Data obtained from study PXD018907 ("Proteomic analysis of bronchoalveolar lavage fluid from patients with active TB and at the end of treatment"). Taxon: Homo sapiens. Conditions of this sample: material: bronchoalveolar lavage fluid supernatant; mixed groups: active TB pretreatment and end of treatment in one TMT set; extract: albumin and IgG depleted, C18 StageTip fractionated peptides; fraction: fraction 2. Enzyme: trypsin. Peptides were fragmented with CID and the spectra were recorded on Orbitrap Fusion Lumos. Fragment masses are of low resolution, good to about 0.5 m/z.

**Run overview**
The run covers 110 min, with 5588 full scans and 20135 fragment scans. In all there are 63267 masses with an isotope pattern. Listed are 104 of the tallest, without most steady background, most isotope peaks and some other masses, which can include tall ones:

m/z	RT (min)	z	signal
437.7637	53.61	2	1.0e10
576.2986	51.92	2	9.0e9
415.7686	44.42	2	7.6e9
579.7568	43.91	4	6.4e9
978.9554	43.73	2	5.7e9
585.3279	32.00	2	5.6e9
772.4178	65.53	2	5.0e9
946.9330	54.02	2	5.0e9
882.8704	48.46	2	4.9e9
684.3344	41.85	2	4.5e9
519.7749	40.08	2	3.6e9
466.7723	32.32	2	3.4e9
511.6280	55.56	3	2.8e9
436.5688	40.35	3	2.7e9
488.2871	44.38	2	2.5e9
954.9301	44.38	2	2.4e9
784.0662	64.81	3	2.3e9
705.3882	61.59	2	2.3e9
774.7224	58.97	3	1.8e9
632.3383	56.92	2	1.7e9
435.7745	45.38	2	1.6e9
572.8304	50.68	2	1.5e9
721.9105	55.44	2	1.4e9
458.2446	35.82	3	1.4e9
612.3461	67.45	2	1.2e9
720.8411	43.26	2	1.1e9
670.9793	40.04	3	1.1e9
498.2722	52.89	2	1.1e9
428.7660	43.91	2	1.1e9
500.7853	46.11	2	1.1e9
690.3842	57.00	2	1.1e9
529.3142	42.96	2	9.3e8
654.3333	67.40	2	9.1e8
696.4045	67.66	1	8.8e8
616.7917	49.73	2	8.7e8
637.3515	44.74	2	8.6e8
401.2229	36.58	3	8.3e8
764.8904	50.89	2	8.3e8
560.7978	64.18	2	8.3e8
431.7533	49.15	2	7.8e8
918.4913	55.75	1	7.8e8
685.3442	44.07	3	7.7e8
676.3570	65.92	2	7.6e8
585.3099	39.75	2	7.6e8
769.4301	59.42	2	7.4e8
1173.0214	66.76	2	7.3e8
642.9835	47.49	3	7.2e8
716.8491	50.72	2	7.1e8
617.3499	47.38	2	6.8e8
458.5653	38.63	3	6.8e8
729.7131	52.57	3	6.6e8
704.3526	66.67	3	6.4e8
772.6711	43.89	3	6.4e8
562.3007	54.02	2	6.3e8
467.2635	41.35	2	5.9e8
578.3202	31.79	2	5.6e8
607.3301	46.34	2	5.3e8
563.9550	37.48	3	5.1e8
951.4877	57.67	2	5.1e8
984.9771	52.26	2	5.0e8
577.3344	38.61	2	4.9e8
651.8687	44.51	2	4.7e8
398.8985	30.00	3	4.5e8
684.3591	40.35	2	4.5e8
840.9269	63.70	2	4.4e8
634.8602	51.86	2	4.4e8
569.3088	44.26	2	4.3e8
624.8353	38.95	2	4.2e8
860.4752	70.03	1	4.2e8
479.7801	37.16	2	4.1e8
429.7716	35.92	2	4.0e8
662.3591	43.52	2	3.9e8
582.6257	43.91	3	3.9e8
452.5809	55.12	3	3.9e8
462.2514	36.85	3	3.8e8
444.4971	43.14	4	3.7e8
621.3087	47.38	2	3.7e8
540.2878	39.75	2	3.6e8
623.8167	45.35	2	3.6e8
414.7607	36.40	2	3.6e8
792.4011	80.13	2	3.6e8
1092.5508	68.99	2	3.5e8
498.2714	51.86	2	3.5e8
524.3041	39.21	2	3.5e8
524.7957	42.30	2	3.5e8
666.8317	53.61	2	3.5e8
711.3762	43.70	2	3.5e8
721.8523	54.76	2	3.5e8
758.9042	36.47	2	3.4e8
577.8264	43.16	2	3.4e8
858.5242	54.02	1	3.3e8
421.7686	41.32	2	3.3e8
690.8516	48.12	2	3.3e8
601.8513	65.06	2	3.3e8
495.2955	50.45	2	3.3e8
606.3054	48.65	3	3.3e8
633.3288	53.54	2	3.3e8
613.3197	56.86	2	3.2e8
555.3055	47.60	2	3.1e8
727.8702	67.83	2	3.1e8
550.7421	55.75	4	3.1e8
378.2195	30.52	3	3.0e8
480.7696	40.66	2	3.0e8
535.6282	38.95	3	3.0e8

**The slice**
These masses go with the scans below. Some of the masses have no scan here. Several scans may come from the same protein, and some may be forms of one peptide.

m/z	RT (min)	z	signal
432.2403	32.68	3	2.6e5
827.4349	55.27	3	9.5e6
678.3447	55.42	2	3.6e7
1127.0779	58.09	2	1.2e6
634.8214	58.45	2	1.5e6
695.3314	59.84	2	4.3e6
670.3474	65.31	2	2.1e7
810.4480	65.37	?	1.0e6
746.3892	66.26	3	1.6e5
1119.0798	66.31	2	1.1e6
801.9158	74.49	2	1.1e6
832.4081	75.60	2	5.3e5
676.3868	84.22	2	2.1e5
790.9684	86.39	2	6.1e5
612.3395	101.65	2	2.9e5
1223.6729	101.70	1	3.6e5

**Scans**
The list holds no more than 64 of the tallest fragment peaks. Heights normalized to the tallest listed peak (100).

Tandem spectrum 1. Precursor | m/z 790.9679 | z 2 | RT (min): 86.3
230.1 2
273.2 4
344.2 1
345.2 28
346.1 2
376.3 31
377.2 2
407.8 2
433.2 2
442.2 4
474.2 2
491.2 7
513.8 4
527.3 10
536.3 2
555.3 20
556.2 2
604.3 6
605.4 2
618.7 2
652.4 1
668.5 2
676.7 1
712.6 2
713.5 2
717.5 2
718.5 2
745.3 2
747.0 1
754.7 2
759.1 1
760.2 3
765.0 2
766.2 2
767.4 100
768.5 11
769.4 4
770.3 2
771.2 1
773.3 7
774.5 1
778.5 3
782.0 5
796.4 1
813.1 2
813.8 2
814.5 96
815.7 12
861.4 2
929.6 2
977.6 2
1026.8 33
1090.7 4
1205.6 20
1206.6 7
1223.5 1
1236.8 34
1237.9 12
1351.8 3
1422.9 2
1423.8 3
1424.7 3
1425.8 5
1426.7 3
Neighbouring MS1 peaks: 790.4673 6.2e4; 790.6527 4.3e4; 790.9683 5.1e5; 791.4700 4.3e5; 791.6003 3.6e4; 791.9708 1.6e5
Ions assigned: 376.3 y1, 491.2 y2, 604.3 y3, 814.5 y5, 407.8 y5 2+, 1026.8 y7, 513.8 y7 2+, 1236.8 y9, 345.2 b1, 442.2 b2, 555.3 b3, 767.4 b5, 1090.7 b8, 1205.6 b9, 527.3 a3, 782.0 p-H2O 2+, 377.2 y1 isotope, 556.2 b3 isotope, 605.4 y3 isotope, 768.5 b5 isotope, 815.7 y5 isotope, 1206.6 b9 isotope, 1237.9 y9 isotope
Possible sequences:
  [+229.1629]-DPLPDPLLDK[+229.1629]: very high

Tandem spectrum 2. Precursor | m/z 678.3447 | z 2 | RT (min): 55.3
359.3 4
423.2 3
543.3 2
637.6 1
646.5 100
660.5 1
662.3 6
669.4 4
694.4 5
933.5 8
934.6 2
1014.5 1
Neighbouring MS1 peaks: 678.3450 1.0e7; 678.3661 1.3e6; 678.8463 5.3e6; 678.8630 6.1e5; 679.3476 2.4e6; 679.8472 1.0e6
Ions assigned: 423.2 y3, 359.3 b1, 543.3 b3, 933.5 b6, 662.3 a4, 669.4 p-H2O 2+, 934.6 b6 isotope
Possible sequences:
  [+229.1629]-EAIFQDTM[+15.9949]R: high

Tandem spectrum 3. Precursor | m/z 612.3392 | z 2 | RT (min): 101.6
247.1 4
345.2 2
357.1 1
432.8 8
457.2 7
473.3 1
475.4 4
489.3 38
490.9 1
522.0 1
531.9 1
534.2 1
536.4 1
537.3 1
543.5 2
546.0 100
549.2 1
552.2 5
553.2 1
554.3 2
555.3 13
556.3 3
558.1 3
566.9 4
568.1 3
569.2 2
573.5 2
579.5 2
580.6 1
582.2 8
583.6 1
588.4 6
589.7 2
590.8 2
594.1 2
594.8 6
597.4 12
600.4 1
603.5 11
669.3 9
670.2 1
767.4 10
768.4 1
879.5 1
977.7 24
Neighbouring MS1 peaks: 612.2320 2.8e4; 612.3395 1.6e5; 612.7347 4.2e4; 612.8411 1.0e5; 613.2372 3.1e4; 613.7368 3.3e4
Compared with scan 1, the neutral mass is about 357.26 Da lighter. The peaks in common include scan 1's b3 and b5. Moved by the same mass: scan 1's y3 to 247.1 (y2 here), y5 to 457.2 (y4 here), y7 to 669.3 (y6 here).
Ions assigned: 247.1 y2, 457.2 y4, 669.3 y6, 555.3 b3, 767.4 b5, 603.5 p-H2O 2+, 556.3 b3 isotope, 670.2 y6 isotope, 768.4 b5 isotope
Possible sequences:
  [+229.1629]-DPLPDPLLD: high

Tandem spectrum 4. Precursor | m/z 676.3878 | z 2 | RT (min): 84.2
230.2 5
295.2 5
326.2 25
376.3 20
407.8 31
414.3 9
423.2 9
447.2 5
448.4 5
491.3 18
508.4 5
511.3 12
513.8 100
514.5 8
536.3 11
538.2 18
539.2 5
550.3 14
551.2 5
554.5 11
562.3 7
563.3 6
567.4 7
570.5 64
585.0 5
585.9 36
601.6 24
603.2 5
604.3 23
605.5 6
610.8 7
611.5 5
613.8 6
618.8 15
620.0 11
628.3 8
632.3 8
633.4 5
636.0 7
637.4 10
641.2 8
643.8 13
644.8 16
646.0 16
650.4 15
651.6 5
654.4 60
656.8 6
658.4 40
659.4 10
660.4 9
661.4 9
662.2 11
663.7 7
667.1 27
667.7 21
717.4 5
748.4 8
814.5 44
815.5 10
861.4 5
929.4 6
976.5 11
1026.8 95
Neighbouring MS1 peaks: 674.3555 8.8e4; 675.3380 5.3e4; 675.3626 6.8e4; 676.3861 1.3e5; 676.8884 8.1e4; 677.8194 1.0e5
Against scan 1, the neutral mass is about 229.16 Da lighter. Recurring here: scan 1's y1, y2, y3, y5, y5 2+, y7 and y7 2+. Moved by the same mass: scan 1's b3 to 326.2, b5 to 538.2, b8 to 861.4, b9 to 976.5.
Ions assigned: 376.3 y1, 491.3 y2, 604.3 y3, 717.4 y4, 814.5 y5, 407.8 y5 2+, 929.4 y6, 1026.8 y7, 513.8 y7 2+, 570.5 y8 2+, 618.8 y9 2+, 326.2 b3, 423.2 b4, 538.2 b5, 748.4 b7, 861.4 b8, 976.5 b9, 539.2 b5 isotope, 605.5 y3 isotope, 815.5 y5 isotope
Possible sequences:
  DPLPDPLLDK[+229.1629]: very high

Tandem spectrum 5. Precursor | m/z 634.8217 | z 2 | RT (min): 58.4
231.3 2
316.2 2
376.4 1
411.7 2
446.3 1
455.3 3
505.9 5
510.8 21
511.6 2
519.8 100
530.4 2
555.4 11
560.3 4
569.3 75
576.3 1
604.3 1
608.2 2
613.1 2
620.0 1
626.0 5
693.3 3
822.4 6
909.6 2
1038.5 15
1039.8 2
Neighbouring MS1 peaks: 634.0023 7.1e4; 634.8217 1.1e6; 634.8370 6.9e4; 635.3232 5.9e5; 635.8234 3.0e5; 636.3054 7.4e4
Ions assigned: 231.3 y2, 693.3 b3, 822.4 b4, 909.6 b5, 455.3 b5 2+, 1038.5 b6, 519.8 b6 2+, 569.3 b7 2+, 510.8 b6-H2O 2+, 626.0 p-H2O 2+
Possible sequences:
  [+229.1629]-HYYESEVL: very high

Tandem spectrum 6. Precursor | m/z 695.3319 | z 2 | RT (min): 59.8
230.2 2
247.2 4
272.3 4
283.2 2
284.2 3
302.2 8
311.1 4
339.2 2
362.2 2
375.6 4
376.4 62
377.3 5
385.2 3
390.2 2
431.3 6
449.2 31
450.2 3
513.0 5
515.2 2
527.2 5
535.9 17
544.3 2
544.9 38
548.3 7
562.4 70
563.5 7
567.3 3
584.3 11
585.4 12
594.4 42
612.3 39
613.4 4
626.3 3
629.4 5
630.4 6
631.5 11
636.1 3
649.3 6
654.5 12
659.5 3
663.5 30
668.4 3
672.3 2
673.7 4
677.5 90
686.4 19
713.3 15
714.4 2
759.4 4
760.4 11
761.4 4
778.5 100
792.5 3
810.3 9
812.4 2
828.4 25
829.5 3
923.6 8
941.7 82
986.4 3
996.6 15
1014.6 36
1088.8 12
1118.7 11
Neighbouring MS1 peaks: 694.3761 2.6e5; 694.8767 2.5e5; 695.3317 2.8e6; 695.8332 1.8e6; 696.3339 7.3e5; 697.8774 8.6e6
Ions assigned: 376.4 y1, 562.4 y2, 677.5 y3, 778.5 y4, 941.7 y5, 1088.8 y6, 544.9 y6 2+, 594.4 y7 2+, 302.2 b3, 449.2 b4, 612.3 b5, 713.3 b6, 828.4 b7, 1014.6 b8, 659.5 y3-H2O, 760.4 y4-H2O, 923.6 y5-H2O, 535.9 y6-H2O 2+, 585.4 y7-H2O 2+, 284.2 b3-H2O, 431.3 b4-H2O, 810.3 b7-H2O, 996.6 b8-H2O, 584.3 a5, 986.4 a8, 686.4 p-H2O 2+, 377.3 y1 isotope, 450.2 b4 isotope, 563.5 y2 isotope, 613.4 b5 isotope, 714.4 b6 isotope, 829.5 b7 isotope
Possible sequences:
  SDVM[+15.9949]YTDWK[+229.1629]: very high

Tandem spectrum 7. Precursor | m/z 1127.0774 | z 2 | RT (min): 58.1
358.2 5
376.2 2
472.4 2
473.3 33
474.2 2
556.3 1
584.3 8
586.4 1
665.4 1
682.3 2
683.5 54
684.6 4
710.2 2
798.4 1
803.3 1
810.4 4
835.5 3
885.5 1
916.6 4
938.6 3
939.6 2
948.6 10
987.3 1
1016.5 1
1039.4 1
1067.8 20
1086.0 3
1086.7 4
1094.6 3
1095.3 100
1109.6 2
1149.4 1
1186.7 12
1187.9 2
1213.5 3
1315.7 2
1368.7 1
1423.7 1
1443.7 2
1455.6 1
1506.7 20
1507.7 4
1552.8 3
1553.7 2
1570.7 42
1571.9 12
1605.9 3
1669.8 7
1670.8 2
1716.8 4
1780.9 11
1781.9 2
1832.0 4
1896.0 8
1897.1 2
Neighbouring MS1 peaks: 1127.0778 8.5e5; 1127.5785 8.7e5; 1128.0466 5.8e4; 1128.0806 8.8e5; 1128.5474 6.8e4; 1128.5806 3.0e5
Ions assigned: 473.3 y2, 586.4 y3, 683.5 y4, 885.5 y6, 1186.7 y9, 1669.8 y13, 835.5 y13 2+, 1896.0 y15, 948.6 y15 2+, 358.2 b1, 584.3 b3, 810.4 b5, 938.6 b6, 1067.8 b7, 1368.7 b10, 1570.7 b12, 1780.9 b14, 665.4 y4-H2O, 1552.8 b12-H2O, 556.3 a3, 474.2 y2 isotope, 684.6 y4 isotope, 939.6 b6 isotope, 1187.9 y9 isotope, 1571.9 b12 isotope, 1670.8 y13 isotope, 1897.1 y15 isotope
Possible sequences:
  [+229.1629]-QPEPEQEP[+15.9949]GMSDPLPK[+229.1629]: moderate
  [+229.1629]-QPEPEQEPGM[+15.9949]SDPLPK[+229.1629]: very low
Localization is not certain.

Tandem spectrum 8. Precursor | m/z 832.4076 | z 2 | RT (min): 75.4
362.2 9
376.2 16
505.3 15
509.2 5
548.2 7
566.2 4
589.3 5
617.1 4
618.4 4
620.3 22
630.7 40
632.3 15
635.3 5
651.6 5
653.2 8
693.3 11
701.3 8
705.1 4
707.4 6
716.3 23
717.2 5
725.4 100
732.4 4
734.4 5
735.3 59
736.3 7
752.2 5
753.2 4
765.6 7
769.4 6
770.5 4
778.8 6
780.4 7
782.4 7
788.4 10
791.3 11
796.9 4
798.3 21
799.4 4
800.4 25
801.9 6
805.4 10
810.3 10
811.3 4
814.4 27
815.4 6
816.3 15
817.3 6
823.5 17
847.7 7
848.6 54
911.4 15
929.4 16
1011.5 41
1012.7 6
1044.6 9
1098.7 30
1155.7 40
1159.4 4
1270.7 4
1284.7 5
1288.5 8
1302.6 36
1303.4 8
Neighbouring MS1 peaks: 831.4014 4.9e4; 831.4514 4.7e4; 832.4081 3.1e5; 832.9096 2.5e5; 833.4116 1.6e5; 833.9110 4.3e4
Ions assigned: 376.2 y1, 505.3 y2, 620.3 y3, 735.3 y4, 848.6 y5, 1011.5 y6, 1098.7 y7, 1155.7 y8, 1302.6 y9, 725.4 y10 2+, 362.2 b3, 509.2 b4, 566.2 b5, 653.2 b6, 816.3 b7, 929.4 b8, 1159.4 b10, 1288.5 b11, 1284.7 y9-H2O, 548.2 b5-H2O, 635.3 b6-H2O, 798.3 b7-H2O, 911.4 b8-H2O, 823.5 p-H2O 2+, 736.3 y4 isotope, 799.4 b7-H2O isotope, 817.3 b7 isotope, 1012.7 y6 isotope, 1303.4 y9 isotope
Possible sequences:
  TLM[+15.9949]FGSYLDDEK[+229.1629]: very high

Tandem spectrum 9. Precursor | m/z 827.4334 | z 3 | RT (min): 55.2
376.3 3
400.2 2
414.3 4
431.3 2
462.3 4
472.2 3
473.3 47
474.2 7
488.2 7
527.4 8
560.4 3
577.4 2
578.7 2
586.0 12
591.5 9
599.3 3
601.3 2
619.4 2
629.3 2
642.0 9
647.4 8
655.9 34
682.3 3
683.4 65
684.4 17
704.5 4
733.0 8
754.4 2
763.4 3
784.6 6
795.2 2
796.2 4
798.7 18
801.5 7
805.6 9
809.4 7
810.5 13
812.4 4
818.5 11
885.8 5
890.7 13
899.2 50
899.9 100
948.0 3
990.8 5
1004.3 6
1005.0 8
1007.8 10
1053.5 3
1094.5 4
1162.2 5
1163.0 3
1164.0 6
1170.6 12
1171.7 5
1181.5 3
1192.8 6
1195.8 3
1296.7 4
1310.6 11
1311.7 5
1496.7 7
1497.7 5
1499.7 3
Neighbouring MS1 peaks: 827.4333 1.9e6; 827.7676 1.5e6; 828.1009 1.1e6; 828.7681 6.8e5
Ions assigned: 376.3 y1, 683.4 y4, 1170.6 y9, 586.0 y9 2+, 601.3 b3, 414.3 b5 2+, 1053.5 b7, 527.4 b7 2+, 1181.5 b8, 591.5 b8 2+, 1310.6 b9, 655.9 b9 2+, 704.5 b10 2+, 733.0 b11 2+, 798.7 b12 2+, 899.2 b14 2+, 948.0 b15 2+, 818.5 y13-H2O 2+, 809.4 b5-H2O, 473.3 y2 or b2, 890.7 b14-H2O 2+ or b14-NH3 2+, 684.4 y4 isotope, 1171.7 y9 isotope, 1311.7 b9 isotope
Possible sequences:
  [+229.1629]-SRQPEPEQEPGMSDPLPK[+229.1629]: very high

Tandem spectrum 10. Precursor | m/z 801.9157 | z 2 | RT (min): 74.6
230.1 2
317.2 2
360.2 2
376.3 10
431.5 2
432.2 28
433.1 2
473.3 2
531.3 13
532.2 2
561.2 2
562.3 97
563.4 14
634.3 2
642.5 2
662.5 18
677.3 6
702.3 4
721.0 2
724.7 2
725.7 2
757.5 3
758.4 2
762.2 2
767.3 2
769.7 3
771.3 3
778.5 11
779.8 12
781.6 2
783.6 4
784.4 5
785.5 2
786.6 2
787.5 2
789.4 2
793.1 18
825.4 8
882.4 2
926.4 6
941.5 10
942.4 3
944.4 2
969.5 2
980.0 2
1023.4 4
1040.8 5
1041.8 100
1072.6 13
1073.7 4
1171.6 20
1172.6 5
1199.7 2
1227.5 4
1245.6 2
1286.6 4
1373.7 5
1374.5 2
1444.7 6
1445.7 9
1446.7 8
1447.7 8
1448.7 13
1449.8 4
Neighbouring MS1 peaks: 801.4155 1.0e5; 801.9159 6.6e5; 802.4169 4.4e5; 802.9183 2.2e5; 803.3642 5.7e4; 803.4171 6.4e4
Against scan 6, the neutral mass is about 213.17 Da heavier. Shared peaks include scan 6's y1, y2, y3, y4 and y5. Shifted by that mass: scan 6's b4 to 662.5, b5 to 825.4, b6 to 926.4, b7 to 1041.8, b8 to 1227.5.
Ions assigned: 376.3 y1, 562.3 y2, 677.3 y3, 778.5 y4, 941.5 y5, 1072.6 y6, 1171.6 y7, 1286.6 y8, 317.2 b1, 432.2 b2, 531.3 b3, 662.5 b4, 825.4 b5, 926.4 b6, 1041.8 b7, 1227.5 b8, 1023.4 b7-H2O, 793.1 p-H2O 2+, 433.1 b2 isotope, 532.2 b3 isotope, 563.4 y2 isotope, 942.4 y5 isotope, 1073.7 y6 isotope, 1172.6 y7 isotope
Possible sequences:
  [+229.1629]-SDVMYTDWK[+229.1629]: very high

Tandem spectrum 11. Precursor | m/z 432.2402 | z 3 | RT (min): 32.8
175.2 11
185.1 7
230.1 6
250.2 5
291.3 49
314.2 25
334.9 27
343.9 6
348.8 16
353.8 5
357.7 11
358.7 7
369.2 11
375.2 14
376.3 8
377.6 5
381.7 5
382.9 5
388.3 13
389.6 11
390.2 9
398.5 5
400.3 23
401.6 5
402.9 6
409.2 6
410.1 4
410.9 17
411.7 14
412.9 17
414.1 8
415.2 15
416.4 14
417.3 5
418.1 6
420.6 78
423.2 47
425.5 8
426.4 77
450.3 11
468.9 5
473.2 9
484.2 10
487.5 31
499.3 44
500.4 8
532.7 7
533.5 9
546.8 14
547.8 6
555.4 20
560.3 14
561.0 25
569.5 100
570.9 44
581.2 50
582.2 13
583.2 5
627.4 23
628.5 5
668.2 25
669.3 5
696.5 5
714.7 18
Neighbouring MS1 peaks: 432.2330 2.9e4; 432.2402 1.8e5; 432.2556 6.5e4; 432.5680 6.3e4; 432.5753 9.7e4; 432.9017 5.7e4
Ions assigned: 175.2 y1, 369.2 y3, 185.1 y3 2+, 484.2 y4, 581.2 y5, 291.3 y5 2+, 334.9 y6 2+, 400.3 b2, 499.3 b3, 627.4 b4, 357.7 b5 2+, 561.0 b9 2+, 696.5 b5-H2O, 348.8 b5-H2O 2+, 426.4 p-H2O 3+, 500.4 b3 isotope, 582.2 y5 isotope, 628.5 b4 isotope
Possible sequences:
  [+229.1629]-GLVQSPDGHR: very high

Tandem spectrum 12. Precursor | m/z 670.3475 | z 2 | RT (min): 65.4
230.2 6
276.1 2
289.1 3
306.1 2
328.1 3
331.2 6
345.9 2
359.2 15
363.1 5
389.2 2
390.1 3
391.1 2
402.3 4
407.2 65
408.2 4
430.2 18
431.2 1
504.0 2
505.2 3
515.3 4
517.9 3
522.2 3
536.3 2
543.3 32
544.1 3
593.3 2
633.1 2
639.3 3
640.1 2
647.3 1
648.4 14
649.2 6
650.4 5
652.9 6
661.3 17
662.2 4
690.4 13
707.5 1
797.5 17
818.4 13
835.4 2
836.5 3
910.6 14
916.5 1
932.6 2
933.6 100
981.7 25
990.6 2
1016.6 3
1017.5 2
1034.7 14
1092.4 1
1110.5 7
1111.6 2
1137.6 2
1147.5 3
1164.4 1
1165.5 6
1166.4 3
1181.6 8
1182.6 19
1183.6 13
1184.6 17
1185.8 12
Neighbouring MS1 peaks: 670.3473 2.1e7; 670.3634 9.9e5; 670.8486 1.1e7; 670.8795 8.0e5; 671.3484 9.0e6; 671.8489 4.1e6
Against scan 2, the neutral mass is about 15.99 Da lighter. Shared peaks include that scan's b1, b3 and b6. Moved by the same mass: scan 2's y3 to 407.2.
Ions assigned: 407.2 y3, 522.2 y4, 797.5 y6, 910.6 y7, 981.7 y8, 359.2 b1, 430.2 b2, 543.3 b3, 690.4 b4, 818.4 b5, 933.6 b6, 1034.7 b7, 1165.5 b8, 289.1 y2-NH3, 505.2 y4-NH3, 1016.6 b7-H2O, 1147.5 b8-H2O, 331.2 a1, 402.3 a2, 515.3 a3, 661.3 p-H2O 2+, 408.2 y3 isotope, 431.2 b2 isotope, 544.1 b3 isotope, 1166.4 b8 isotope
Possible sequences:
  [+229.1629]-EAIFQDTMR: very high

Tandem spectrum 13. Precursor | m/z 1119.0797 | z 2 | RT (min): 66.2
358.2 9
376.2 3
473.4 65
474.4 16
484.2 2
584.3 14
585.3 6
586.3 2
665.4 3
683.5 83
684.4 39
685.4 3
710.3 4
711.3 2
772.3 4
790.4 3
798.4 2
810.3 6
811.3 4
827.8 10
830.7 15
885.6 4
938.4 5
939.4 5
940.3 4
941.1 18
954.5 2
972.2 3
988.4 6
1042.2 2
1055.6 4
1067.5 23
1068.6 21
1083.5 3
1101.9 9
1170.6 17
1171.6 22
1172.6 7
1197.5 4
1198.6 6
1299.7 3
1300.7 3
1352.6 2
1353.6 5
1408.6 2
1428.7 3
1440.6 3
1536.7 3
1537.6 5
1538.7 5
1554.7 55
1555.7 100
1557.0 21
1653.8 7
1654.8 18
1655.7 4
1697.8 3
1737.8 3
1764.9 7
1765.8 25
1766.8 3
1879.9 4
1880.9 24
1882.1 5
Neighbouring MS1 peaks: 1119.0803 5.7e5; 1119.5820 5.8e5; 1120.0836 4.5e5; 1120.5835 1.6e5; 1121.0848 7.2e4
Relative to scan 9, the neutral mass is about 243.13 Da lighter. The peaks in common include scan 9's y1, y4 and y9. Moved by the same mass: scan 9's b3 to 358.2 (b1 here), b7 to 810.3 (b5 here), b8 to 938.4 (b6 here), b9 to 1067.5 (b7 here).
Ions assigned: 376.2 y1, 473.4 y2, 683.5 y4, 798.4 y5, 885.6 y6, 1170.6 y9, 1299.7 y10, 1653.8 y13, 827.8 y13 2+, 1879.9 y15, 358.2 b1, 584.3 b3, 810.3 b5, 938.4 b6, 1067.5 b7, 1352.6 b10, 1554.7 b12, 665.4 y4-H2O, 1055.6 y8-H2O, 1765.8 y14-NH3, 1536.7 b12-H2O, 1537.6 b12-NH3, 474.4 y2 isotope, 585.3 b3 isotope, 684.4 y4 isotope, 811.3 b5 isotope, 1766.8 y14-NH3 isotope
Possible sequences:
  [+229.1629]-QPEPEQEPGMSDPLPK[+229.1629]: very high

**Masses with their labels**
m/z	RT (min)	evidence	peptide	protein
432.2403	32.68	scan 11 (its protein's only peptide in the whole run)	[+229.1629]-GLVQSPDGHR	BPIFA1 (rests on one peptide)
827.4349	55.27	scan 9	[+229.1629]-SRQPEPEQEPGMSDPLPK[+229.1629]	SFTPB
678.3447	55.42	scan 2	[+229.1629]-EAIFQDTM[+15.9949]R	SFTPB
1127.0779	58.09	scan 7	[+229.1629]-QPEPEQEP[+15.9949]GMSDPLPK[+229.1629] (site uncertain)	SFTPB
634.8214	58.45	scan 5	[+229.1629]-HYYESEVL	SERPINA6
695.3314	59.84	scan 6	SDVM[+15.9949]YTDWK[+229.1629]	ORM2
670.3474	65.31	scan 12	[+229.1629]-EAIFQDTMR	SFTPB
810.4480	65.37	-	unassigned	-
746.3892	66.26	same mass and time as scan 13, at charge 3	[+229.1629]-QPEPEQEPGMSDPLPK[+229.1629]	SFTPB
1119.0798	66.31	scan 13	[+229.1629]-QPEPEQEPGMSDPLPK[+229.1629]	SFTPB
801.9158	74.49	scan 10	[+229.1629]-SDVMYTDWK[+229.1629]	ORM2
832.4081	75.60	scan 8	TLM[+15.9949]FGSYLDDEK[+229.1629]	ORM2
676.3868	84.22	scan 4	DPLPDPLLDK[+229.1629]	SFTPB
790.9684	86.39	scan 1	[+229.1629]-DPLPDPLLDK[+229.1629]	SFTPB
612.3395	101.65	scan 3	[+229.1629]-DPLPDPLLD	SFTPB
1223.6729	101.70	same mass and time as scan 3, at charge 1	[+229.1629]-DPLPDPLLD	SFTPB

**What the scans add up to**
- Scans 1, 2, 3, 4, 7, 9, 12 and 13: 5 peptides of Pulmonary surfactant-associated protein B (SFTPB, P07988). These scans cover residues 85-93, 145-162 and 166-175 of its 381 residues.
- Scans 6, 8 and 10: 2 peptides of Alpha-1-acid glycoprotein 2 (ORM2, P19652). These scans cover residues 127-138 and 171-179 of its 201 residues.